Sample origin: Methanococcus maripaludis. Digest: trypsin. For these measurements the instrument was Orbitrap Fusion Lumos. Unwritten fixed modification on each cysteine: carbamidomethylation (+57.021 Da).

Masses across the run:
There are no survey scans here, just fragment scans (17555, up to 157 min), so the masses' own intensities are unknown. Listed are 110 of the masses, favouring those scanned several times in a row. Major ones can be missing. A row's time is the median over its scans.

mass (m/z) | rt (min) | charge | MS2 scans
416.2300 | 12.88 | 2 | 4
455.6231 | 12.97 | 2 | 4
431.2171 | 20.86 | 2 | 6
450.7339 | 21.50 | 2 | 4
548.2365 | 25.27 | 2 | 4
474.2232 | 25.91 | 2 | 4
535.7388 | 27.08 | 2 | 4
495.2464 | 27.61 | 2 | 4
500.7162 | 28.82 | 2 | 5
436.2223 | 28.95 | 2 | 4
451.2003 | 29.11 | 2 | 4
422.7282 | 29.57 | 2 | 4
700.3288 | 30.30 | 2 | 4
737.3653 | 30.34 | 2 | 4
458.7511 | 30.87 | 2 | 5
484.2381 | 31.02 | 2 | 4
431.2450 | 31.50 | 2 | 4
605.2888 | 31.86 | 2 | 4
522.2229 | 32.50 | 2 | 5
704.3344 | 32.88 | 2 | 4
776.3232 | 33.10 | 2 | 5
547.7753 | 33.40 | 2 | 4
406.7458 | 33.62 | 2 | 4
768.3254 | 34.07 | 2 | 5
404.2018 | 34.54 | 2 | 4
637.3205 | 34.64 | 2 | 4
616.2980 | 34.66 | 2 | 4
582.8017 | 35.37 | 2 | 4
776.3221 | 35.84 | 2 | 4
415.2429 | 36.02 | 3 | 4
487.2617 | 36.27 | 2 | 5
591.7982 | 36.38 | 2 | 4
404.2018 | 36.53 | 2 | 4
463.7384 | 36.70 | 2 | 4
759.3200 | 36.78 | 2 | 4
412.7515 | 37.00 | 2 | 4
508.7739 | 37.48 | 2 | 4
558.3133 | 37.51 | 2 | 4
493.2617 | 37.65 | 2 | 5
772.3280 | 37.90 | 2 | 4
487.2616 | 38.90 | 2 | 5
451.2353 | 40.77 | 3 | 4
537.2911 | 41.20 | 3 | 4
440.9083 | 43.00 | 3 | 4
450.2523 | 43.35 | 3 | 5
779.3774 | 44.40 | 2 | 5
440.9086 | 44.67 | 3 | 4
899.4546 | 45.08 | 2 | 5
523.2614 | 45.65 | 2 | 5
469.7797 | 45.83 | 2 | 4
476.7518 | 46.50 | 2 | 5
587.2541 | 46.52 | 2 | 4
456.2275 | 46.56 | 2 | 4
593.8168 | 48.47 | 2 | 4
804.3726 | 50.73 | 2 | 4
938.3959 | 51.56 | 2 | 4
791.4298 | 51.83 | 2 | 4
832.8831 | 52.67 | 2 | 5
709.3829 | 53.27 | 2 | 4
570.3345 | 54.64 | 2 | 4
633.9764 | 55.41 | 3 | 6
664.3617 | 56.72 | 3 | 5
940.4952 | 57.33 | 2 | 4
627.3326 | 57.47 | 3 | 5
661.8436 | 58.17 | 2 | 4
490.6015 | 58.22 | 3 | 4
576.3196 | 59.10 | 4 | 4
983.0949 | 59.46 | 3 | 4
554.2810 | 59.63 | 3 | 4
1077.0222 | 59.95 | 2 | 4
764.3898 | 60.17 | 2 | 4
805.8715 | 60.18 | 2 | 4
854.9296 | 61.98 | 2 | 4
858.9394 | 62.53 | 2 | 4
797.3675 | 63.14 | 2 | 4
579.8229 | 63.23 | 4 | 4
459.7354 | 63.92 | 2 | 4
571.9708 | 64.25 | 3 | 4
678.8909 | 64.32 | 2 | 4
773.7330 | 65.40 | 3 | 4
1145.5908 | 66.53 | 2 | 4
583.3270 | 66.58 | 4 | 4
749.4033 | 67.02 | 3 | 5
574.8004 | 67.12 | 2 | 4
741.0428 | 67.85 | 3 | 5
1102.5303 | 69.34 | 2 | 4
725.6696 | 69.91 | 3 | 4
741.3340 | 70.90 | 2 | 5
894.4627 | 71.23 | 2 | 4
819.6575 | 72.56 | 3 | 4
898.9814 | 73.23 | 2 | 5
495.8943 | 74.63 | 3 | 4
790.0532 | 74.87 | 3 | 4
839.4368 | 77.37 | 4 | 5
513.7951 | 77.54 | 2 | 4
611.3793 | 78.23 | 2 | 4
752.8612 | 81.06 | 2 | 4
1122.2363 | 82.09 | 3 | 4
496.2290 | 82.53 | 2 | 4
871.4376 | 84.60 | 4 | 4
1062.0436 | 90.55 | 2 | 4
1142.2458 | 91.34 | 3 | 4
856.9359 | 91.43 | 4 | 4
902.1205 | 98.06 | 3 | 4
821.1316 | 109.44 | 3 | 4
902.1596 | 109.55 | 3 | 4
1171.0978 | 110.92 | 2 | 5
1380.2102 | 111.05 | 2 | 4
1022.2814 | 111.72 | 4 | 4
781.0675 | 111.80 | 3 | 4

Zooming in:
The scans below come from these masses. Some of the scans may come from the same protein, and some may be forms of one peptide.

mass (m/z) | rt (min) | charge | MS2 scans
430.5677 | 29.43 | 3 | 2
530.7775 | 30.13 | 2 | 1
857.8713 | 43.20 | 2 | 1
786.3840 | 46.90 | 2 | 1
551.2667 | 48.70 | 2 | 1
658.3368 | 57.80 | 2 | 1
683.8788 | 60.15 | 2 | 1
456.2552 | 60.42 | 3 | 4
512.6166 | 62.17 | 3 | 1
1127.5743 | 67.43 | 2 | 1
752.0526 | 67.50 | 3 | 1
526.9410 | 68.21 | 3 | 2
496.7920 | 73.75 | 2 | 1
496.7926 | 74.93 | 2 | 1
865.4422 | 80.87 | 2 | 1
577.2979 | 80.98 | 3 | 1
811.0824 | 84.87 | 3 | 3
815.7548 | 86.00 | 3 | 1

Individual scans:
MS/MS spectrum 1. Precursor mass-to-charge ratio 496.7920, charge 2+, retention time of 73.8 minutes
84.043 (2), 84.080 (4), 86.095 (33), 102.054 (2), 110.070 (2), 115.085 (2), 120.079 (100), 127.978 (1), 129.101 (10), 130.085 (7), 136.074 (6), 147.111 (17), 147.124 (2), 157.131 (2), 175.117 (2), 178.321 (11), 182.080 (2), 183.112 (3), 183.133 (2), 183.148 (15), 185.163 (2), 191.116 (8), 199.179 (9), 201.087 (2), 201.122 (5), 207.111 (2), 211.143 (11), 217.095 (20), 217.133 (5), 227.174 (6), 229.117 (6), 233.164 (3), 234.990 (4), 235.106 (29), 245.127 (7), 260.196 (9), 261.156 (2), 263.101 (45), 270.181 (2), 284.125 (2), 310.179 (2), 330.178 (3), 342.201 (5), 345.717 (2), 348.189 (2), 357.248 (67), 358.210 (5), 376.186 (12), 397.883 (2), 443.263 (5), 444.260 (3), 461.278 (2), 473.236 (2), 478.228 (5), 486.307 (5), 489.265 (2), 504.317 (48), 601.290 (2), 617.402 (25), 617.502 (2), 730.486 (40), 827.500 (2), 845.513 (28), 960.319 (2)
Assigned peaks:
| m/z | ion |
|---|---|
| 147.111 | y1 |
| 260.196 | y2 |
| 357.248 | y3 |
| 504.317 | y4 |
| 617.402 | y5 |
| 730.486 | y6 |
| 845.513 | y7 |
| 263.101 | b2 |
| 376.186 | b3 |
| 489.265 | b4 |
| 129.101 | y1-H2O |
| 130.085 | y1-NH3 |
| 486.307 | y4-H2O |
| 827.500 | y7-H2O |
| 235.106 | a2 |
| 348.189 | a3 |
| 461.278 | a4 |
| 183.148 | int PI-CO |
| 199.179 | int LI-CO |
| 201.122 | int DL-CO |
| 211.143 | int PI |
| 217.133 | int FP-CO |
| 227.174 | int LI |
| 229.117 | int DL |
| 245.127 | int FP |
| 342.201 | int DLI |
| 358.210 | int IFP |
| 84.080 | imm. K-NH3 |
| 86.095 | imm. L/I |
| 120.079 | imm. F |
Plausible peptides:
#1 FDLIFPIK [fairly high]
#2 FDLIFPLK [very low]
Leucine and isoleucine cannot be told apart here.

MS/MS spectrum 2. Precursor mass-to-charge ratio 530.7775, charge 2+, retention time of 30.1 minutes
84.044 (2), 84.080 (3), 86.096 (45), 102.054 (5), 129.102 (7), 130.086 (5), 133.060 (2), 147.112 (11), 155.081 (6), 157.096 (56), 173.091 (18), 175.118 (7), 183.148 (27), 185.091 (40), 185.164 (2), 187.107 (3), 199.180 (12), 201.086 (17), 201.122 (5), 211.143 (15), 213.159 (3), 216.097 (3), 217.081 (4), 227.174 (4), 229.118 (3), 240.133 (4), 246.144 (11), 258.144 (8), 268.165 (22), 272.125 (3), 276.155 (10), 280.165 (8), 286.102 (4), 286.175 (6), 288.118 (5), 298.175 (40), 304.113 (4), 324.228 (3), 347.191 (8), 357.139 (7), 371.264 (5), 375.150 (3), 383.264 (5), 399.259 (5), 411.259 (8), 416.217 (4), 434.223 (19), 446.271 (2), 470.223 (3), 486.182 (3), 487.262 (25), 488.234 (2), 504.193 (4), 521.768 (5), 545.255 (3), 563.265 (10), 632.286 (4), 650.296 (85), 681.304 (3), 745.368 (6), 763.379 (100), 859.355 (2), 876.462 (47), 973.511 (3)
Assigned peaks:
| m/z | ion |
|---|---|
| 147.112 | y1 |
| 276.155 | y2 |
| 347.191 | y3 |
| 434.223 | y4 |
| 563.265 | y5 |
| 650.296 | y6 |
| 763.379 | y7 |
| 876.462 | y8 |
| 973.511 | y9 |
| 487.262 | y9^2 |
| 185.091 | b2 |
| 298.175 | b3 |
| 411.259 | b4 |
| 129.102 | y1-H2O |
| 130.086 | y1-NH3 |
| 258.144 | y2-H2O |
| 416.217 | y4-H2O |
| 545.255 | y5-H2O |
| 632.286 | y6-H2O |
| 745.368 | y7-H2O |
| 280.165 | b3-H2O |
| 157.096 | a2 |
| 383.264 | a4 |
| 521.768 | precursor-H2O^2 |
| 173.091 | int AE-CO |
| 183.148 | int PI-CO |
| 199.180 | int II-CO |
| 201.086 | int AE |
| 201.122 | int IS |
| 211.143 | int PI |
| 217.081 | int SE |
| 227.174 | int II |
| 286.102 | int SES-H2O |
| 288.118 | int ESA |
| 304.113 | int SES |
| 324.228 | int PII |
| 375.150 | int SESA |
| 84.044 | imm. E-H2O |
| 84.080 | imm. K-NH3 |
| 86.096 | imm. L/I |
| 102.054 | imm. E |
Plausible peptides:
#1 SPIISESAEK [high]

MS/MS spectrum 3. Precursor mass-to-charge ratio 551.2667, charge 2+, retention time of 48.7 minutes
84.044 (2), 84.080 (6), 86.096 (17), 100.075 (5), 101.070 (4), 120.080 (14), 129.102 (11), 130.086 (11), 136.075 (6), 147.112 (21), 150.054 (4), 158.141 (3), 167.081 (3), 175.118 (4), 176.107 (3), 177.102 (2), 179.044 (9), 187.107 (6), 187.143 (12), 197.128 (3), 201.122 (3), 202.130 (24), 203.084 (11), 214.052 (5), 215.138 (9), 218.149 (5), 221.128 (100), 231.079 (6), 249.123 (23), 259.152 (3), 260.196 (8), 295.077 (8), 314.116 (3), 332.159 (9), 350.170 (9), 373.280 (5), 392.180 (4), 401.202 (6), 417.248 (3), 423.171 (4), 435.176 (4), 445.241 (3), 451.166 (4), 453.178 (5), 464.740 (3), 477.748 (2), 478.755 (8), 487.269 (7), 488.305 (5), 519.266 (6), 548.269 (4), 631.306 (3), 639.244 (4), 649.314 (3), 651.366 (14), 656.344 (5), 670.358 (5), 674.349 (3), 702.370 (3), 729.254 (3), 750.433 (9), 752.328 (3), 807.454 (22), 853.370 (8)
Assigned peaks:
| m/z | ion |
|---|---|
| 147.112 | y1 |
| 260.196 | y2 |
| 373.280 | y3 |
| 488.305 | y4 |
| 651.366 | y5 |
| 750.433 | y6 |
| 807.454 | y7 |
| 477.748 | y8^2 |
| 295.077 | b2 |
| 451.166 | b4 |
| 729.254 | b6 |
| 129.102 | y1-H2O |
| 130.086 | y1-NH3 |
| 231.079 | b2-CH4SO |
| 423.171 | a4 |
| 519.266 | precursor-CH4SO^2 |
| 392.180 | int YDL |
| 84.080 | imm. K-NH3 |
| 86.096 | imm. L/I |
| 136.075 | imm. Y |
Plausible peptides:
#1 M[+15.9949]M[+15.9949]GVYDLIK [high]

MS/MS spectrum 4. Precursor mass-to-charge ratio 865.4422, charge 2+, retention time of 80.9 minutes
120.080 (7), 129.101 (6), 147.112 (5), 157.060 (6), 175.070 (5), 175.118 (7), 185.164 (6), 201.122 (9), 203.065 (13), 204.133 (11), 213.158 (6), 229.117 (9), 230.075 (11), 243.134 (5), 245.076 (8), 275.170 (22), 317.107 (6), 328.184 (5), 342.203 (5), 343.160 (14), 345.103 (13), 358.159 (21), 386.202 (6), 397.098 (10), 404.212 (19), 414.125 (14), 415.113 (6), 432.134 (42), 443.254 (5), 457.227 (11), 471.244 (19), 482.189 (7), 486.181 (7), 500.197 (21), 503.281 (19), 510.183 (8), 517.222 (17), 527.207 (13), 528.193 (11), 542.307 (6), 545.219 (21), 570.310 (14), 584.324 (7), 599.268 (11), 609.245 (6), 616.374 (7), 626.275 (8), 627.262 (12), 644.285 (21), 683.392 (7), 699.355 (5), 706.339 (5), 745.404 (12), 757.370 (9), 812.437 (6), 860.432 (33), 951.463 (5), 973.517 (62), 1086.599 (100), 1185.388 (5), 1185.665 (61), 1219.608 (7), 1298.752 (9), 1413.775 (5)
Assigned peaks:
| m/z | ion |
|---|---|
| 147.112 | y1 |
| 204.133 | y2 |
| 275.170 | y3 |
| 404.212 | y4 |
| 503.281 | y5 |
| 745.404 | y7 |
| 860.432 | y8 |
| 973.517 | y9 |
| 1086.599 | y10 |
| 1185.665 | y11 |
| 1298.752 | y12 |
| 1413.775 | y13 |
| 203.065 | b2 |
| 317.107 | b3 |
| 432.134 | b4 |
| 545.219 | b5 |
| 644.285 | b6 |
| 757.370 | b7 |
| 129.101 | y1-H2O |
| 386.202 | y4-H2O |
| 414.125 | b4-H2O |
| 527.207 | b5-H2O |
| 528.193 | b5-NH3 |
| 626.275 | b6-H2O |
| 627.262 | b6-NH3 |
| 175.070 | a2 |
| 517.222 | a5 |
| 185.164 | int LV-CO |
| 201.122 | int DL-CO |
| 213.158 | int LV |
| 229.117 | int DL |
| 230.075 | int DN |
| 243.134 | int EI |
| 245.076 | int DE |
| 328.184 | int DLV |
| 342.203 | int IID |
| 343.160 | int NDL |
| 345.103 | int DND |
| 358.159 | int IDE |
| 457.227 | int DEIV |
| 471.244 | int IIDE |
Plausible peptides:
#1 SDNDLVIIDEIVEAGK [high]

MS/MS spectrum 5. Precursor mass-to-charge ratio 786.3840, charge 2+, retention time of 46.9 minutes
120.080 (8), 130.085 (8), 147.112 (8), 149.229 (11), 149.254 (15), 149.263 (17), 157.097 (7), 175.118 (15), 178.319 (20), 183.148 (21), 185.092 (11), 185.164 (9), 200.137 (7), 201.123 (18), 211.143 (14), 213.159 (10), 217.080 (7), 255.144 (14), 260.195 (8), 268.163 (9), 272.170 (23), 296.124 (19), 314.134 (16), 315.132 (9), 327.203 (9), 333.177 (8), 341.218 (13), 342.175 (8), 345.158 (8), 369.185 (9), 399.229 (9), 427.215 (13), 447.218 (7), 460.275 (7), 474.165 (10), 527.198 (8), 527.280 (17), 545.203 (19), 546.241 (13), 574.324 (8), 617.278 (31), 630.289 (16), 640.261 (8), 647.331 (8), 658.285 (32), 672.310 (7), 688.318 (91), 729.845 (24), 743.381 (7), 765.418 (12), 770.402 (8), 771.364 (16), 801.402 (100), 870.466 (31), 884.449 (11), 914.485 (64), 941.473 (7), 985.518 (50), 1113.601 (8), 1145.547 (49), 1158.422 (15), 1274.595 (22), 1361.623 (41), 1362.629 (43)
Assigned peaks:
| m/z | ion |
|---|---|
| 175.118 | y1 |
| 272.170 | y2 |
| 546.241 | y4 |
| 617.278 | y5 |
| 688.318 | y6 |
| 801.402 | y7 |
| 914.485 | y8 |
| 985.518 | y9 |
| 1145.547 | y10 |
| 1274.595 | y11 |
| 1361.623 | y12 |
| 729.845 | y13^2 |
| 211.143 | b2 |
| 427.215 | b4 |
| 658.285 | b6 |
| 771.364 | b7 |
| 884.449 | b8 |
| 255.144 | y2-NH3 |
| 369.185 | y3-NH3 |
| 672.310 | y12-H2O^2 |
| 183.148 | a2 |
| 630.289 | a6 |
| 157.097 | int PS-CO |
| 185.092 | int PS |
| 217.080 | int SE |
| 296.124 | int PSE-H2O |
| 314.134 | int PSE |
| 345.158 | int CAI |
| 474.165 | int PSEC |
| 545.203 | int PSECA |
| 1362.629 | y12+i |
Plausible peptides:
#1 LPSECAIIAACNPR [high]

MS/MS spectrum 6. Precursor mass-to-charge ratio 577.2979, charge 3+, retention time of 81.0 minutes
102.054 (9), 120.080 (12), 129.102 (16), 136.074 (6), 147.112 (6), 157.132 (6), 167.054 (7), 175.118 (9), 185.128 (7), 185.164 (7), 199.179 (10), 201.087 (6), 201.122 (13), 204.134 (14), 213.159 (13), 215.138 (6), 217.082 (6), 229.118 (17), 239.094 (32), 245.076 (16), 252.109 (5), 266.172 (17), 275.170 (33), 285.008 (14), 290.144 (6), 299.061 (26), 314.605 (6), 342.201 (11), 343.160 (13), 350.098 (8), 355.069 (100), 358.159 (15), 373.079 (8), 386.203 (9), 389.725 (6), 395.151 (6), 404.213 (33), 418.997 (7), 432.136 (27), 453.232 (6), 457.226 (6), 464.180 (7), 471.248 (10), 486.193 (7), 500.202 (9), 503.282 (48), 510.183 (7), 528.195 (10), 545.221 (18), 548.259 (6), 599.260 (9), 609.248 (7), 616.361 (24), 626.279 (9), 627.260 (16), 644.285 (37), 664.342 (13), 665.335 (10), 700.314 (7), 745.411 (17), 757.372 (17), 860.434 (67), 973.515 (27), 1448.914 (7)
The same neutral mass as scan 4, in a different charge state and at about the same time. Recurring here: that scan's y1, y2, y3, y4, y5, y7, y8 and y9.
Assigned peaks:
| m/z | ion |
|---|---|
| 147.112 | y1 |
| 204.134 | y2 |
| 275.170 | y3 |
| 404.213 | y4 |
| 503.282 | y5 |
| 616.361 | y6 |
| 745.411 | y7 |
| 860.434 | y8 |
| 973.515 | y9 |
| 432.136 | b4 |
| 545.221 | b5 |
| 644.285 | b6 |
| 757.372 | b7 |
| 129.102 | y1-H2O |
| 386.203 | y4-H2O |
| 528.195 | b5-NH3 |
| 626.279 | b6-H2O |
| 627.260 | b6-NH3 |
| 185.164 | int LV-CO |
| 201.087 | int EA |
| 201.122 | int DL-CO |
| 213.159 | int LV |
| 217.082 | int DE-CO |
| 229.118 | int DL |
| 245.076 | int DE |
| 342.201 | int IID |
| 343.160 | int NDL |
| 358.159 | int IDE |
| 457.226 | int DEIV |
| 102.054 | imm. E |
Plausible peptides:
#1 SDNDLVIIDEIVEAGK [high]

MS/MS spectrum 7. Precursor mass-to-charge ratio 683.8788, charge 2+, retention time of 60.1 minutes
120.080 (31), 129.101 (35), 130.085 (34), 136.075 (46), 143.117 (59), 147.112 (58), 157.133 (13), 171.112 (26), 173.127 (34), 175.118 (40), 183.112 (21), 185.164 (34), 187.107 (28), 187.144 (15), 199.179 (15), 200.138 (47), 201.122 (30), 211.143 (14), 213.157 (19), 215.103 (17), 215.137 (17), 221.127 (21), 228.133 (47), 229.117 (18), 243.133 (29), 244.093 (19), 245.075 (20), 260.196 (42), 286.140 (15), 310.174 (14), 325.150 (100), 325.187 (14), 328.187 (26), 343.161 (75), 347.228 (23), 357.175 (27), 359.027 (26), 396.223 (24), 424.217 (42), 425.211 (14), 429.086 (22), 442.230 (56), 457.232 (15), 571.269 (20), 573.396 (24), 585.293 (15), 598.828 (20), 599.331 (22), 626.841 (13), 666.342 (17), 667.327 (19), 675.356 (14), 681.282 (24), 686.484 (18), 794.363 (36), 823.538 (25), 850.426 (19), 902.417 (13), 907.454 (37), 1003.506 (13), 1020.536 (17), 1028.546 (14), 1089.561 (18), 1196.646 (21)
Assigned peaks:
| m/z | ion |
|---|---|
| 147.112 | y1 |
| 260.196 | y2 |
| 347.228 | y3 |
| 573.396 | y5 |
| 686.484 | y6 |
| 823.538 | y7 |
| 1196.646 | y10 |
| 598.828 | y10^2 |
| 171.112 | b2 |
| 286.140 | b3 |
| 681.282 | b6 |
| 794.363 | b7 |
| 907.454 | b8 |
| 1020.536 | b9 |
| 129.101 | y1-H2O |
| 130.085 | y1-NH3 |
| 1089.561 | b10-H2O |
| 143.117 | a2 |
| 599.331 | y10^2+i |
Plausible peptides:
#1 GIDEEHILLSIK [high]

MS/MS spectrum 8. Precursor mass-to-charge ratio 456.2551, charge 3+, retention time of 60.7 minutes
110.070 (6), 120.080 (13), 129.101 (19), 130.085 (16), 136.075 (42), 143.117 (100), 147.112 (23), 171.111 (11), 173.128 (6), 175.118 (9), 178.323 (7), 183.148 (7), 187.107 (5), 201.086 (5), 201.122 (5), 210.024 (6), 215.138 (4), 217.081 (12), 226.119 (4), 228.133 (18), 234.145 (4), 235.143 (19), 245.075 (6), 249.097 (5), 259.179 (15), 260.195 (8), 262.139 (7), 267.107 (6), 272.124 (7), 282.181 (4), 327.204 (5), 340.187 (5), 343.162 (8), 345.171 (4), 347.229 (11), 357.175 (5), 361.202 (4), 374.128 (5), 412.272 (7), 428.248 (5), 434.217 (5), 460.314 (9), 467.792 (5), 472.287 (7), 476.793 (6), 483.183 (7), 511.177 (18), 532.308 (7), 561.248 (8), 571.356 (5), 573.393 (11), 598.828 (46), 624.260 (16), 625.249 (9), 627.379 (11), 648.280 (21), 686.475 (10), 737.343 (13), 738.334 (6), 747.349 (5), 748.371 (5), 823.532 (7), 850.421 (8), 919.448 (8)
Same neutral mass as scan 7, in a different charge state. Shared peaks include scan 7's b2, y1, y2, y3, y5, y6, y7 and y10^2.
Assigned peaks:
| m/z | ion |
|---|---|
| 147.112 | y1 |
| 260.195 | y2 |
| 347.229 | y3 |
| 460.314 | y4 |
| 573.393 | y5 |
| 686.475 | y6 |
| 823.532 | y7 |
| 412.272 | y7^2 |
| 476.793 | y8^2 |
| 598.828 | y10^2 |
| 171.111 | b2 |
| 129.101 | y1-H2O |
| 130.085 | y1-NH3 |
| 467.792 | y8-H2O^2 |
| 532.308 | y9-H2O^2 |
| 143.117 | a2 |
| 511.177 | int DEEH |
| 110.070 | imm. H |
Plausible peptides:
#1 GIDEEHILLSIK [high]

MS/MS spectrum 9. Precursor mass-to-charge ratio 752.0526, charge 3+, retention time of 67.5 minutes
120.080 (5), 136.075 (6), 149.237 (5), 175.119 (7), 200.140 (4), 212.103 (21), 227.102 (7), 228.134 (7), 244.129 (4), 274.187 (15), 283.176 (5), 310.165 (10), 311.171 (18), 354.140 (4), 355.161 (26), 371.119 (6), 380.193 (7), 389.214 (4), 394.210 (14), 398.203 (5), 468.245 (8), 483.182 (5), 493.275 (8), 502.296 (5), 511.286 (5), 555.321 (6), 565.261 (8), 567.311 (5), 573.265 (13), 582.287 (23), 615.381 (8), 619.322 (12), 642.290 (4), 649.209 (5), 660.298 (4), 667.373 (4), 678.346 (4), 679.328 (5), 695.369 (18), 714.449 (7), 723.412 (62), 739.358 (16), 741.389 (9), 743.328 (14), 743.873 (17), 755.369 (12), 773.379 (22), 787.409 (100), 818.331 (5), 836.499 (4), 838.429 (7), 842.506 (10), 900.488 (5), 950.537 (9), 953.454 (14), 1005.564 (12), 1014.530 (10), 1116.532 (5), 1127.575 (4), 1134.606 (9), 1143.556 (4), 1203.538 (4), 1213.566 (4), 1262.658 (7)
Assigned peaks:
| m/z | ion |
|---|---|
| 175.119 | y1 |
| 619.322 | y5 |
| 310.165 | y5^2 |
| 787.409 | y7 |
| 394.210 | y7^2 |
| 900.488 | y8 |
| 1014.530 | y9 |
| 741.389 | y13^2 |
| 573.265 | b5 |
| 660.298 | b6 |
| 773.379 | b7 |
| 555.321 | y5-CH4SO |
| 723.412 | y7-CH4SO |
| 836.499 | y8-CH4SO |
| 950.537 | y9-CH4SO |
| 642.290 | b6-H2O |
| 755.369 | b7-H2O |
| 1127.575 | precursor^2 |
| 311.171 | int PNV |
| 355.161 | int PEQ |
| 398.203 | int PNVS |
| 468.245 | int IPEQ |
| 511.286 | int PNVSI |
| 582.287 | int PEQIN |
| 695.369 | int PEQINI |
| 120.080 | imm. F |
Plausible peptides:
#1 FDPNVSIPEQINIPAPM[+15.9949]LSR [fairly high]

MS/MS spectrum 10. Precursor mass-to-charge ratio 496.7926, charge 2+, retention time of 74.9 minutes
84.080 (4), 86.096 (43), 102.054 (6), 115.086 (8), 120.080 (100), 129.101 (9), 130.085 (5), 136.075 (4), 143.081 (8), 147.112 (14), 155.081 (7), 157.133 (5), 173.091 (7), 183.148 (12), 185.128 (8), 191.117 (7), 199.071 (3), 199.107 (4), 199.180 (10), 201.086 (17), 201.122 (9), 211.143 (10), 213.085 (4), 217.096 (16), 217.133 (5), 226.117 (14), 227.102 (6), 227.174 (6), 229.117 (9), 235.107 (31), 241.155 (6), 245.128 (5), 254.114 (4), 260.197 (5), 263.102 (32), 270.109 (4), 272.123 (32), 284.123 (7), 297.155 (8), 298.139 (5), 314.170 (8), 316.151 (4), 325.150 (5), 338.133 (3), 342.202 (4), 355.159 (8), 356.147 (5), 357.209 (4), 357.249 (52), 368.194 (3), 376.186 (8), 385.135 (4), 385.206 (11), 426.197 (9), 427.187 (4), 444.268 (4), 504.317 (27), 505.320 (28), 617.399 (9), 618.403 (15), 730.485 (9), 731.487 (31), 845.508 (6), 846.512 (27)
The same precursor as scan 1. Recurring here: scan 1's b3, y1, y2, y3, y4, y5, y6 and y7.
Assigned peaks:
| m/z | ion |
|---|---|
| 147.112 | y1 |
| 260.197 | y2 |
| 357.249 | y3 |
| 504.317 | y4 |
| 617.399 | y5 |
| 730.485 | y6 |
| 845.508 | y7 |
| 263.102 | b2 |
| 376.186 | b3 |
| 129.101 | y1-H2O |
| 130.085 | y1-NH3 |
| 235.107 | a2 |
| 183.148 | int PI-CO |
| 199.180 | int LI-CO |
| 201.122 | int DL-CO |
| 211.143 | int PI |
| 217.133 | int FP-CO |
| 227.174 | int LI |
| 229.117 | int DL |
| 245.128 | int FP |
| 342.202 | int DLI |
| 84.080 | imm. K-NH3 |
| 86.096 | imm. L/I |
| 120.080 | imm. F |
Plausible peptides:
#1 FDLIFPIK [fairly high]
#2 FDLIFPLK [very low]
Leucine and isoleucine cannot be told apart here.

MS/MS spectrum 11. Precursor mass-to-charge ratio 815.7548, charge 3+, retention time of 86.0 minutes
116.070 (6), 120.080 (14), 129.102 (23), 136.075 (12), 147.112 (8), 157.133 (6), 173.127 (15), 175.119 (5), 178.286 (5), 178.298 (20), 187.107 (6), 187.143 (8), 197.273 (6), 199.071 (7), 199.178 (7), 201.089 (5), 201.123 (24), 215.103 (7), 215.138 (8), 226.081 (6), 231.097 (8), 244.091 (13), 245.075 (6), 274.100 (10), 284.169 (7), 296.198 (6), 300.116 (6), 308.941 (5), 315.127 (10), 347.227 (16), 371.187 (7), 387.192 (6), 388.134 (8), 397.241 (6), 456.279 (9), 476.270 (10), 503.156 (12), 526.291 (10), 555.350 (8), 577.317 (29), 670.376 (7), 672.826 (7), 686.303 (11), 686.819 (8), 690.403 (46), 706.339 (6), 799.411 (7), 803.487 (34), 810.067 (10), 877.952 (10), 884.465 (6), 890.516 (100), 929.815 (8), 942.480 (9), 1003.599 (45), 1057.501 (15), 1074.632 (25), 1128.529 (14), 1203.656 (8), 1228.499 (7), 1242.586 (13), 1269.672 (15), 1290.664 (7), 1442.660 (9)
Assigned peaks:
| m/z | ion |
|---|---|
| 147.112 | y1 |
| 347.227 | y3 |
| 476.270 | y4 |
| 577.317 | y5 |
| 690.403 | y6 |
| 803.487 | y7 |
| 890.516 | y8 |
| 1003.599 | y9 |
| 1074.632 | y10 |
| 456.279 | b4 |
| 555.350 | b5 |
| 670.376 | b6 |
| 799.411 | b7 |
| 942.480 | b8 |
| 1057.501 | b9 |
| 1128.529 | b10 |
| 1242.586 | b11 |
| 1442.660 | b13 |
| 129.102 | y1-H2O |
| 173.127 | int IS-CO |
| 187.107 | int DV-CO |
| 187.143 | int IT-CO |
| 201.123 | int IS |
| 215.103 | int DV |
| 215.138 | int IT |
| 226.081 | int NE-H2O |
| 231.097 | int TE |
| 244.091 | int NE |
| 245.075 | int DE |
| 315.127 | int ANE |
| 388.134 | int DEE[+14.0157] |
| 503.156 | int DEE[+14.0157]D |
Plausible peptides:
#1 LKDVVDEE[+14.0157]DANEAISIITESLK [medium]
#2 LKDVVDE[+14.0157]EDANEAISIITESLK [very low]
Too few site-determining ions to place the modification firmly.

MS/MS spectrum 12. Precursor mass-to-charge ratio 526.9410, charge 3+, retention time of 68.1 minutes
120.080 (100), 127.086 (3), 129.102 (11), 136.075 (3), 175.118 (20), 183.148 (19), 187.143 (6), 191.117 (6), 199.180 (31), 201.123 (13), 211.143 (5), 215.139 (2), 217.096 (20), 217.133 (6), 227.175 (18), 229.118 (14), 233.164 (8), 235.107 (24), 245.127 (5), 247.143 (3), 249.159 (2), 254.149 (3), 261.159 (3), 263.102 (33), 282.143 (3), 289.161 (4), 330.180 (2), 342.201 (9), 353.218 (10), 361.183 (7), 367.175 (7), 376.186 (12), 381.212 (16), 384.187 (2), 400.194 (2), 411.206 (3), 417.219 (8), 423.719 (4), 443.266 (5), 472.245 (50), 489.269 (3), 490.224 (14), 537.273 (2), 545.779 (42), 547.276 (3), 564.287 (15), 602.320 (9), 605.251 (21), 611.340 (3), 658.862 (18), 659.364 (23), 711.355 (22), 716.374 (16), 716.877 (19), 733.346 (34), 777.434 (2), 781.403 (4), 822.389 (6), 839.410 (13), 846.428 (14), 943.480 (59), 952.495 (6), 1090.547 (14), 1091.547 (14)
Against scan 10, this peptide measures about 586.23 Da heavier. Shared peaks include that scan's b2 and b3. Shifted by that mass: that scan's y1 to 733.346 (y6 here), y2 to 846.428 (y7 here), y3 to 943.480 (y8 here), y4 to 1090.547 (y9 here).
Assigned peaks:
| m/z | ion |
|---|---|
| 175.118 | y1 |
| 361.183 | y3 |
| 490.224 | y4 |
| 605.251 | y5 |
| 733.346 | y6 |
| 367.175 | y6^2 |
| 846.428 | y7 |
| 423.719 | y7^2 |
| 943.480 | y8 |
| 472.245 | y8^2 |
| 1090.547 | y9 |
| 545.779 | y9^2 |
| 602.320 | y10^2 |
| 658.862 | y11^2 |
| 716.374 | y12^2 |
| 263.102 | b2 |
| 376.186 | b3 |
| 489.269 | b4 |
| 235.107 | a2 |
| 183.148 | int PI-CO |
| 199.180 | int LI-CO |
| 201.123 | int DL-CO |
| 211.143 | int PI |
| 217.133 | int FP-CO |
| 227.175 | int LI |
| 229.118 | int DL |
| 233.164 | int IF-CO |
| 245.127 | int FP |
| 261.159 | int IF |
| 342.201 | int DLI |
| 120.080 | imm. F |
| 659.364 | y11^2+i |
| 716.877 | y12^2+i |
| 1091.547 | y9+i |
Plausible peptides:
#1 FDLIFPIKDEADR [high]

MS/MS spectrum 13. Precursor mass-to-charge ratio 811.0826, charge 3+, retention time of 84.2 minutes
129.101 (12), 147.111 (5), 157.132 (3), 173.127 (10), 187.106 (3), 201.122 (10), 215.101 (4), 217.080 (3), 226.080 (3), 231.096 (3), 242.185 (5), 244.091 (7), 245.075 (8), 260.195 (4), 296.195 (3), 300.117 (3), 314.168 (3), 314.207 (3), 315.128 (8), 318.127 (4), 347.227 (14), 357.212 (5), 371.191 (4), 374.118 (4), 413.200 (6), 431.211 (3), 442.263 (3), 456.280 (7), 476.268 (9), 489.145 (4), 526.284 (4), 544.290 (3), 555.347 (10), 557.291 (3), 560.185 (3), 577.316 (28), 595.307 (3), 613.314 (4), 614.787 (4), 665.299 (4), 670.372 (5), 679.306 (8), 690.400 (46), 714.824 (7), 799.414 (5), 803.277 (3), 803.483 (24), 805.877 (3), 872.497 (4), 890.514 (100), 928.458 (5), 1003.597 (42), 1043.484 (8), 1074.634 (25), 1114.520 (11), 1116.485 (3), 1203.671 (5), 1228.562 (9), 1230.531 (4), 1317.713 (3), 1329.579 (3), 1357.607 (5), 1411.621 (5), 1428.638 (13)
Assigned peaks:
| m/z | ion |
|---|---|
| 147.111 | y1 |
| 260.195 | y2 |
| 347.227 | y3 |
| 476.268 | y4 |
| 577.316 | y5 |
| 690.400 | y6 |
| 803.483 | y7 |
| 890.514 | y8 |
| 1003.597 | y9 |
| 1074.634 | y10 |
| 1203.671 | y11 |
| 1317.713 | y12 |
| 242.185 | b2 |
| 357.212 | b3 |
| 456.280 | b4 |
| 555.347 | b5 |
| 670.372 | b6 |
| 799.414 | b7 |
| 928.458 | b8 |
| 1043.484 | b9 |
| 1114.520 | b10 |
| 1228.562 | b11 |
| 614.787 | b11^2 |
| 1357.607 | b12 |
| 679.306 | b12^2 |
| 1428.638 | b13 |
| 714.824 | b13^2 |
| 129.101 | y1-H2O |
| 872.497 | y8-H2O |
| 1411.621 | b13-NH3 |
| 805.877 | b15-H2O^2 |
| 173.127 | int IS-CO |
| 187.106 | int DV-CO |
| 201.122 | int IS |
| 215.101 | int DV |
| 217.080 | int ES |
| 226.080 | int NE-H2O |
| 231.096 | int TE |
| 244.091 | int NE |
| 245.075 | int DE |
| 296.195 | int ISI-H2O |
| 300.117 | int TES-H2O |
| 314.168 | int DVV |
| 314.207 | int ISI |
| 315.128 | int ANE |
| 318.127 | int TES |
| 374.118 | int DEE |
| 431.211 | int ITES |
| 442.263 | int KDVV |
| 489.145 | int DEED |
Plausible peptides:
#1 LKDVVDEEDANEAISIITESLK [high]

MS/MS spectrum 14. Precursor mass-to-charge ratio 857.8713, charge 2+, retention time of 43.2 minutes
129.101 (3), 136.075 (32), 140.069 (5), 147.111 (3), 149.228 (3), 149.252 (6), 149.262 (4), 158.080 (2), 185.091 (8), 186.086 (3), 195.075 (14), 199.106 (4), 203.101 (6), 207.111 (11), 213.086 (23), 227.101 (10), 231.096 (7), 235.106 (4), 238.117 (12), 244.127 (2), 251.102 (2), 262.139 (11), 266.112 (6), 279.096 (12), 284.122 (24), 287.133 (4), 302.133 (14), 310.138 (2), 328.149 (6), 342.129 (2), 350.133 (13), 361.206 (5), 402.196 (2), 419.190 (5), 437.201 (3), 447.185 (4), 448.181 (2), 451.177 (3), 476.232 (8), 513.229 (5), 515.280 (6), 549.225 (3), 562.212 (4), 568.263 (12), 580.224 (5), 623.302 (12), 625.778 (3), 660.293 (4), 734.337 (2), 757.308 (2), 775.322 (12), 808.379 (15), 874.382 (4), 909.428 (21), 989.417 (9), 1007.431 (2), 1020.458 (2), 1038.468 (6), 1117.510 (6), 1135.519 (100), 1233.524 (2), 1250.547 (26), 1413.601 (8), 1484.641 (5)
Assigned peaks:
| m/z | ion |
|---|---|
| 147.111 | y1 |
| 262.139 | y2 |
| 361.206 | y3 |
| 476.232 | y4 |
| 623.302 | y5 |
| 808.379 | y7 |
| 909.428 | y8 |
| 1038.468 | y9 |
| 1135.519 | y10 |
| 568.263 | y10^2 |
| 1250.547 | y11 |
| 625.778 | y11^2 |
| 1413.601 | y12 |
| 1484.641 | y13 |
| 231.096 | b2 |
| 302.133 | b3 |
| 580.224 | b5 |
| 129.101 | y1-H2O |
| 244.127 | y2-H2O |
| 734.337 | y6-NH3 |
| 1020.458 | y9-H2O |
| 1117.510 | y10-H2O |
| 1233.524 | y11-NH3 |
| 213.086 | b2-H2O |
| 284.122 | b3-H2O |
| 447.185 | b4-H2O |
| 562.212 | b5-H2O |
| 203.101 | a2 |
| 186.086 | int GQ |
| 199.106 | int PE-CO |
| 207.111 | int AY-CO |
| 227.101 | int PE |
| 235.106 | int AY |
| 251.102 | int YD-CO |
| 279.096 | int YD |
| 287.133 | int TGQ |
| 310.138 | int PET-H2O |
| 328.149 | int PET |
| 342.129 | int DPE |
| 350.133 | int AYD |
| 448.181 | int GQFD |
| 451.177 | int TAYD |
| 513.229 | int PETGQ |
| 660.293 | int PETGQF |
| 136.075 | imm. Y |
Plausible peptides:
#1 ETAYDPETGQFDVDK [high]

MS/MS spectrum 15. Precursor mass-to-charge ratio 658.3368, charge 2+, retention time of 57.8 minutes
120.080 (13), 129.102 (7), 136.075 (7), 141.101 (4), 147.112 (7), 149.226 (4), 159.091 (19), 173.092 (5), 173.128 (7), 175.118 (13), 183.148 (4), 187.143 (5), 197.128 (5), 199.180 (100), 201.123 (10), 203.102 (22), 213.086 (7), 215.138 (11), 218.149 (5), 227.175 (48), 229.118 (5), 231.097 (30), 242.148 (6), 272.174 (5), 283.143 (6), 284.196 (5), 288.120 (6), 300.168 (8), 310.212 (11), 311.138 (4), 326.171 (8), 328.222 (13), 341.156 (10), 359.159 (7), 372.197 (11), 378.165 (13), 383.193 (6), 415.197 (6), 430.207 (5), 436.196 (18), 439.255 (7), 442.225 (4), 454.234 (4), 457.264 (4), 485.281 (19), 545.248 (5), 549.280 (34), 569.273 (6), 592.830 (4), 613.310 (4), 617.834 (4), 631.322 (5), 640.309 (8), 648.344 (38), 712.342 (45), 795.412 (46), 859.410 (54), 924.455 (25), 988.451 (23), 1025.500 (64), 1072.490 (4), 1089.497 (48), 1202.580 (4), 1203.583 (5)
Assigned peaks:
| m/z | ion |
|---|---|
| 175.118 | y1 |
| 436.196 | y3 |
| 549.280 | y4 |
| 712.342 | y5 |
| 859.410 | y6 |
| 430.207 | y6^2 |
| 988.451 | y7 |
| 1089.497 | y8 |
| 545.248 | y8^2 |
| 1202.580 | y9 |
| 227.175 | b2 |
| 328.222 | b3 |
| 457.264 | b4 |
| 372.197 | y3-CH4SO |
| 485.281 | y4-CH4SO |
| 648.344 | y5-CH4SO |
| 795.412 | y6-CH4SO |
| 924.455 | y7-CH4SO |
| 1025.500 | y8-CH4SO |
| 310.212 | b3-H2O |
| 439.255 | b4-H2O |
| 199.180 | a2 |
| 187.143 | int LT-CO |
| 197.128 | int LT-H2O |
| 203.102 | int TE-CO |
| 213.086 | int TE-H2O |
| 215.138 | int LT |
| 231.097 | int TE |
| 283.143 | int FY-CO |
| 311.138 | int FY |
| 378.165 | int TEF |
| 120.080 | imm. F |
| 136.075 | imm. Y |
| 1203.583 | y9+i |
Plausible peptides:
#1 LLTEFYLNM[+15.9949]R [high]

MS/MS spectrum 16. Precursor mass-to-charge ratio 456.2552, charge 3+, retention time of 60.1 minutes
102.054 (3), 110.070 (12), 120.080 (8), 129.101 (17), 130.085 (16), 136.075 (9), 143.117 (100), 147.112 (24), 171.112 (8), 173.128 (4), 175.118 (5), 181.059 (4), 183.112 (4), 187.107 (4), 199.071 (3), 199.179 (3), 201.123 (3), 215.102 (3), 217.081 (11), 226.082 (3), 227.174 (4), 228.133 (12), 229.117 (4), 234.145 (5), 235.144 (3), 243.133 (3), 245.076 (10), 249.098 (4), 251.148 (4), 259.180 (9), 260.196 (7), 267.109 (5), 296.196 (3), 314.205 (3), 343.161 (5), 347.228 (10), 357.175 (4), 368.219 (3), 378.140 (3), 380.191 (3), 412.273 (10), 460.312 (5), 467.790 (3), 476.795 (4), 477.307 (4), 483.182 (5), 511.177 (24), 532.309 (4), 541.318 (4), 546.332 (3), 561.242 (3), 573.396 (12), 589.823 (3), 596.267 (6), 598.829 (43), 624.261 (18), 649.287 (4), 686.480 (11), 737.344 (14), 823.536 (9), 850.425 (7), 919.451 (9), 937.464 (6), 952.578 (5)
The same precursor as scan 8. Shared peaks include scan 8's y3, y4, y5, y6, y7, y7^2, y8^2 and y10^2.
Assigned peaks:
| m/z | ion |
|---|---|
| 147.112 | y1 |
| 260.196 | y2 |
| 347.228 | y3 |
| 460.312 | y4 |
| 573.396 | y5 |
| 686.480 | y6 |
| 823.536 | y7 |
| 412.273 | y7^2 |
| 952.578 | y8 |
| 476.795 | y8^2 |
| 541.318 | y9^2 |
| 598.829 | y10^2 |
| 171.112 | b2 |
| 129.101 | y1-H2O |
| 130.085 | y1-NH3 |
| 467.790 | y8-H2O^2 |
| 532.309 | y9-H2O^2 |
| 589.823 | y10-H2O^2 |
| 143.117 | a2 |
| 173.128 | int LS-CO |
| 183.112 | int LS-H2O |
| 199.179 | int IL-CO |
| 201.123 | int LS |
| 217.081 | int DE-CO |
| 227.174 | int IL |
| 229.117 | int ID |
| 245.076 | int DE |
| 249.098 | int EH-H2O |
| 251.148 | int HI |
| 267.109 | int EH |
| 296.196 | int LLS-H2O |
| 314.205 | int LLS |
| 380.191 | int EHI |
| 511.177 | int DEEH |
| 102.054 | imm. E |
| 110.070 | imm. H |
Plausible peptides:
#1 GIDEEHILLSIK [high]

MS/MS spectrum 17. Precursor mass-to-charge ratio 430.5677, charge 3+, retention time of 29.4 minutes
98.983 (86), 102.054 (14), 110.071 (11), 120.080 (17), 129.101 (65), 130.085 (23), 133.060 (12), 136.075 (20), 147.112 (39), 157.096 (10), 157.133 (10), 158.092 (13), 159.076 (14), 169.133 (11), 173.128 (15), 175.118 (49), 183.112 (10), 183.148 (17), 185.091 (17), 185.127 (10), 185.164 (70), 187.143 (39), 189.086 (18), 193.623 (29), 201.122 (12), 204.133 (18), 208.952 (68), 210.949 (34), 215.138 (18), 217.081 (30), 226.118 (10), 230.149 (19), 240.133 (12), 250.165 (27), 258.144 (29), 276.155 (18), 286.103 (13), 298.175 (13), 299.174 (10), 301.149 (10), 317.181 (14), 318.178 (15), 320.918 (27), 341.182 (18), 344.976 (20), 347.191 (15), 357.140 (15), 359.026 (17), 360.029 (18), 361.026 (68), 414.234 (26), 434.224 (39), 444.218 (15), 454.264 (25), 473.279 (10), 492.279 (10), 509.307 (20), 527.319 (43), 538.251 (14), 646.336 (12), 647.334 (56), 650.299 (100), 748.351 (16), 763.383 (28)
Relative to scan 2, this peptide measures about 229.14 Da heavier. The peaks in common include scan 2's y1, y2, y3, y4, y6 and y7. Shifted by that mass: that scan's b2 to 414.234 (b4 here), b3 to 527.319 (b5 here).
Assigned peaks:
| m/z | ion |
|---|---|
| 147.112 | y1 |
| 276.155 | y2 |
| 347.191 | y3 |
| 434.224 | y4 |
| 650.299 | y6 |
| 763.383 | y7 |
| 230.149 | b2 |
| 317.181 | b3 |
| 414.234 | b4 |
| 527.319 | b5 |
| 129.101 | y1-H2O |
| 130.085 | y1-NH3 |
| 258.144 | y2-H2O |
| 299.174 | b3-H2O |
| 509.307 | b5-H2O |
| 298.175 | int SPI |
| 102.054 | imm. E |
Plausible peptides:
#1 TKSPIISESAEK [high]

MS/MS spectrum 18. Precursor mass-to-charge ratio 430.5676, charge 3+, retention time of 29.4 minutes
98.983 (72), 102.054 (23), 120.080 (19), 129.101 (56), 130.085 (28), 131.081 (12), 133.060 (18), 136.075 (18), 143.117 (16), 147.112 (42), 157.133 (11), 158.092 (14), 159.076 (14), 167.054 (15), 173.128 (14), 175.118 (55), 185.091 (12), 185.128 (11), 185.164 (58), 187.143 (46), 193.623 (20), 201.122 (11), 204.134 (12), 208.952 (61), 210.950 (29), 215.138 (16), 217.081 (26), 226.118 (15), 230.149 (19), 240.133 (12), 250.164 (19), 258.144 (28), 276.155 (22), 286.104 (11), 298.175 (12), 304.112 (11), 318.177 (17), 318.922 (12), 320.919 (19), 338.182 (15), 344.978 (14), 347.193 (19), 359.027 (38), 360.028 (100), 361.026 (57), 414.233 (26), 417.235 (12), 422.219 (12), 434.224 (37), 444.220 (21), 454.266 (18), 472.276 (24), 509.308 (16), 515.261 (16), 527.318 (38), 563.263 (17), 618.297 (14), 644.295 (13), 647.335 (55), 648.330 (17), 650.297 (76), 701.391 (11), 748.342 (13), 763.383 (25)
Same precursor as scan 17 and at about the same time. Shared peaks include that scan's b4, b5, y1, y2, y3, y4, y6 and y7.
Assigned peaks:
| m/z | ion |
|---|---|
| 147.112 | y1 |
| 276.155 | y2 |
| 347.193 | y3 |
| 434.224 | y4 |
| 563.263 | y5 |
| 650.297 | y6 |
| 763.383 | y7 |
| 230.149 | b2 |
| 414.233 | b4 |
| 527.318 | b5 |
| 129.101 | y1-H2O |
| 130.085 | y1-NH3 |
| 258.144 | y2-H2O |
| 509.308 | b5-H2O |
| 286.104 | int SES-H2O |
| 298.175 | int SPI |
| 304.112 | int SES |
| 102.054 | imm. E |
Plausible peptides:
#1 TKSPIISESAEK [high]

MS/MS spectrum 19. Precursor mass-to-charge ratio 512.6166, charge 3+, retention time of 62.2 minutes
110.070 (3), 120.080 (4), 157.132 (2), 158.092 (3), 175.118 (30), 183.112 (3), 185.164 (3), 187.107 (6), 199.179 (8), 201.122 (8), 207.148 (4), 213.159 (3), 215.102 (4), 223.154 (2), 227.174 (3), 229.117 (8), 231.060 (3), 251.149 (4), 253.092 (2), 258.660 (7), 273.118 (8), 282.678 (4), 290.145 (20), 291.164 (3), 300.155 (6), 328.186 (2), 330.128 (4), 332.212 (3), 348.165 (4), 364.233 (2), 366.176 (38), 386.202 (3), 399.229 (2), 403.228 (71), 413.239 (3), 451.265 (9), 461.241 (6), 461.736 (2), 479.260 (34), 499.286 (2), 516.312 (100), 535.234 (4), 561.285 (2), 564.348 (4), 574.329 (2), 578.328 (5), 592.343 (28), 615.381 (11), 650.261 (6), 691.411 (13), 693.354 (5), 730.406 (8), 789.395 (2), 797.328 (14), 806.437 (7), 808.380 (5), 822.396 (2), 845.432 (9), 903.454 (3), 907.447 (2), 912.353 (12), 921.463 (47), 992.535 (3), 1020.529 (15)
Assigned peaks:
| m/z | ion |
|---|---|
| 175.118 | y1 |
| 290.145 | y2 |
| 403.228 | y3 |
| 516.312 | y4 |
| 258.660 | y4^2 |
| 615.381 | y5 |
| 730.406 | y6 |
| 845.432 | y7 |
| 229.117 | b2 |
| 366.176 | b3 |
| 479.260 | b4 |
| 592.343 | b5 |
| 691.411 | b6 |
| 806.437 | b7 |
| 921.463 | b8 |
| 1020.529 | b9 |
| 158.092 | y1-NH3 |
| 273.118 | y2-NH3 |
| 386.202 | y3-NH3 |
| 499.286 | y4-NH3 |
| 348.165 | b3-H2O |
| 574.329 | b5-H2O |
| 903.454 | b8-H2O |
| 201.122 | a2 |
| 451.265 | a4 |
| 564.348 | a5 |
| 992.535 | a9 |
| 185.164 | int IV-CO |
| 187.107 | int VD-CO |
| 199.179 | int II-CO |
| 213.159 | int IV |
| 215.102 | int VD |
| 223.154 | int HI-CO |
| 227.174 | int II |
| 231.060 | int DD |
| 251.149 | int HI |
| 253.092 | int DH |
| 328.186 | int IVD |
| 330.128 | int VDD |
| 364.233 | int HII |
| 110.070 | imm. H |
Plausible peptides:
#1 LDHIIVDDVLIDR [high]

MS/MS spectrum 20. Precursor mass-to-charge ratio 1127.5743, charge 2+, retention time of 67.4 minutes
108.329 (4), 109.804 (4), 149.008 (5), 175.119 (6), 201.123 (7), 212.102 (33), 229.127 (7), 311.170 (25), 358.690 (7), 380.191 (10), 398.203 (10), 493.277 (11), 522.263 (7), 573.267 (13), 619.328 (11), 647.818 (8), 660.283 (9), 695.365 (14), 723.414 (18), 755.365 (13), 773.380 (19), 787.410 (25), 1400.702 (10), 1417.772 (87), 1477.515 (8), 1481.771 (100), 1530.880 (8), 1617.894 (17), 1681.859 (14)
Same neutral mass as scan 9, at another charge and at about the same time. Recurring here: scan 9's b5, b7, y1, y5 and y7.
Assigned peaks:
| m/z | ion |
|---|---|
| 175.119 | y1 |
| 522.263 | y4 |
| 619.328 | y5 |
| 787.410 | y7 |
| 1481.771 | y13 |
| 573.267 | b5 |
| 773.380 | b7 |
| 723.414 | y7-CH4SO |
| 1417.772 | y13-CH4SO |
| 1617.894 | y15-CH4SO |
| 755.365 | b7-H2O |
| 311.170 | int PNV |
| 398.203 | int PNVS |
| 695.365 | int PEQINI |
Plausible peptides:
#1 FDPNVSIPEQINIPAPM[+15.9949]LSR [fairly high]

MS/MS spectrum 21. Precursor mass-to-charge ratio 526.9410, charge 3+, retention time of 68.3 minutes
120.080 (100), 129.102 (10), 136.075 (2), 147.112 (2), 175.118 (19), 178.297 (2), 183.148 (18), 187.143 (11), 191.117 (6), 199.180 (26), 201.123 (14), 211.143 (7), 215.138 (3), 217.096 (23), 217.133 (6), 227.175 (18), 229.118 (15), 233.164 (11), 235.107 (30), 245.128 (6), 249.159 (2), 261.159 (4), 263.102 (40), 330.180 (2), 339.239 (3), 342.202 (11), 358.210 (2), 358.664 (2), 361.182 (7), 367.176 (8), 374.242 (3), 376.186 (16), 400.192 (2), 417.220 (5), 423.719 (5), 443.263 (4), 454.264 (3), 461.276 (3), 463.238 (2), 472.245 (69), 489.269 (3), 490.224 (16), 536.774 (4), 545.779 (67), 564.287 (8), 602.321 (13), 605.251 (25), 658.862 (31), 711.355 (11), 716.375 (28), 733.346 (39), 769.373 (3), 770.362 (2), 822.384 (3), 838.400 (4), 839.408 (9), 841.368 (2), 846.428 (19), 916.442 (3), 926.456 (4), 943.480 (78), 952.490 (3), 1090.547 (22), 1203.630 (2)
Same precursor as scan 12 and at about the same time. Recurring here: scan 12's y7^2, y8, y8^2, y9, y9^2, y10^2, y11^2 and y12^2.
Assigned peaks:
| m/z | ion |
|---|---|
| 175.118 | y1 |
| 361.182 | y3 |
| 490.224 | y4 |
| 605.251 | y5 |
| 733.346 | y6 |
| 367.176 | y6^2 |
| 846.428 | y7 |
| 423.719 | y7^2 |
| 943.480 | y8 |
| 472.245 | y8^2 |
| 1090.547 | y9 |
| 545.779 | y9^2 |
| 1203.630 | y10 |
| 602.321 | y10^2 |
| 658.862 | y11^2 |
| 716.375 | y12^2 |
| 263.102 | b2 |
| 376.186 | b3 |
| 489.269 | b4 |
| 358.664 | y6-NH3^2 |
| 926.456 | y8-NH3 |
| 463.238 | y8-H2O^2 |
| 536.774 | y9-H2O^2 |
| 235.107 | a2 |
| 461.276 | a4 |
| 183.148 | int PI-CO |
| 199.180 | int LI-CO |
| 201.123 | int DL-CO |
| 211.143 | int PI |
| 217.133 | int FP-CO |
| 227.175 | int LI |
| 229.118 | int DL |
| 233.164 | int IF-CO |
| 245.128 | int FP |
| 261.159 | int IF |
| 339.239 | int PIK |
| 342.202 | int DLI |
| 358.210 | int IFP |
| 374.242 | int LIF |
| 454.264 | int PIKD |
| 120.080 | imm. F |
Plausible peptides:
#1 FDLIFPIKDEADR [high]

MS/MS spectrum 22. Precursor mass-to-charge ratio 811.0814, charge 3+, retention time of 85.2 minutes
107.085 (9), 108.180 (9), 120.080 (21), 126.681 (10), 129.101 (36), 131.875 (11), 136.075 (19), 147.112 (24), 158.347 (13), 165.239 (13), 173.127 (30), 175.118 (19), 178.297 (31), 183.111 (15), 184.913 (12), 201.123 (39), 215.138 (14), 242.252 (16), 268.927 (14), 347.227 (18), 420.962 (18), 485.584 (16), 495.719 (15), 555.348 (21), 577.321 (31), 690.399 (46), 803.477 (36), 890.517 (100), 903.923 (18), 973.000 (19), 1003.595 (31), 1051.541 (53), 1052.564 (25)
Same precursor as scan 13. Recurring here: scan 13's b5, y1, y3, y5, y6, y7, y8 and y9.
Assigned peaks:
| m/z | ion |
|---|---|
| 147.112 | y1 |
| 347.227 | y3 |
| 577.321 | y5 |
| 690.399 | y6 |
| 803.477 | y7 |
| 890.517 | y8 |
| 1003.595 | y9 |
| 555.348 | b5 |
| 129.101 | y1-H2O |
Plausible peptides:
#1 LKDVVDEEDANEAISIITESLK [fairly high]

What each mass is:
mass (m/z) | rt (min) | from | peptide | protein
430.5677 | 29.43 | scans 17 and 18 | TKSPIISESAEK | Replicative DNA helicase Mcm (A0A8T4CM71)
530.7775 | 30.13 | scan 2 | SPIISESAEK | Replicative DNA helicase Mcm (A0A8T4CM71)
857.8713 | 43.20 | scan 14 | ETAYDPETGQFDVDK | Replicative DNA helicase Mcm (A0A8T4CM71)
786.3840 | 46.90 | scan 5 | LPSECAIIAACNPR | Replicative DNA helicase Mcm (A0A8T4CM71)
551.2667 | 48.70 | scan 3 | M[+15.9949]M[+15.9949]GVYDLIK | Replicative DNA helicase Mcm (A0A8T4CM71)
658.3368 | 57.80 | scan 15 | LLTEFYLNM[+15.9949]R | Replicative DNA helicase Mcm (A0A8T4CM71)
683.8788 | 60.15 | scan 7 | GIDEEHILLSIK | Replicative DNA helicase Mcm (A0A8T4CM71)
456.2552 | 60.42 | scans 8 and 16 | GIDEEHILLSIK | Replicative DNA helicase Mcm (A0A8T4CM71)
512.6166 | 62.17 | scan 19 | LDHIIVDDVLIDR | Replicative DNA helicase Mcm (A0A8T4CM71)
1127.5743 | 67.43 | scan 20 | FDPNVSIPEQINIPAPM[+15.9949]LSR | Replicative DNA helicase Mcm (A0A8T4CM71)
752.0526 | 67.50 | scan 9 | FDPNVSIPEQINIPAPM[+15.9949]LSR | Replicative DNA helicase Mcm (A0A8T4CM71)
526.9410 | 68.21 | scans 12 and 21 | FDLIFPIKDEADR | Replicative DNA helicase Mcm (A0A8T4CM71)
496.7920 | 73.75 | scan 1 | FDLIFPIK | Replicative DNA helicase Mcm (A0A8T4CM71)
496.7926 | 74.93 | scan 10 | FDLIFPIK | Replicative DNA helicase Mcm (A0A8T4CM71)
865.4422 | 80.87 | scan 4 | SDNDLVIIDEIVEAGK | Replicative DNA helicase Mcm (A0A8T4CM71)
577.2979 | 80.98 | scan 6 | SDNDLVIIDEIVEAGK | Replicative DNA helicase Mcm (A0A8T4CM71)
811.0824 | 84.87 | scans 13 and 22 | LKDVVDEEDANEAISIITESLK | Replicative DNA helicase Mcm (A0A8T4CM71)
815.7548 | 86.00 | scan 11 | LKDVVDEE[+14.0157]DANEAISIITESLK (site uncertain) | Replicative DNA helicase Mcm (A0A8T4CM71)

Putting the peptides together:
- Scans 1, 2, 3, 4, 5, 6, 7, 8, 9, 10, 11, 12, 13, 14, 15, 16, 17, 18, 19, 20, 21 and 22: 13 peptides of Replicative DNA helicase Mcm (HNP85_001465, A0A8T4CM71). These scans cover residues 414-427, 431-463, 491-503, 515-536, 562-598, 610-618, 624-639 and 642-653 of its 672 residues.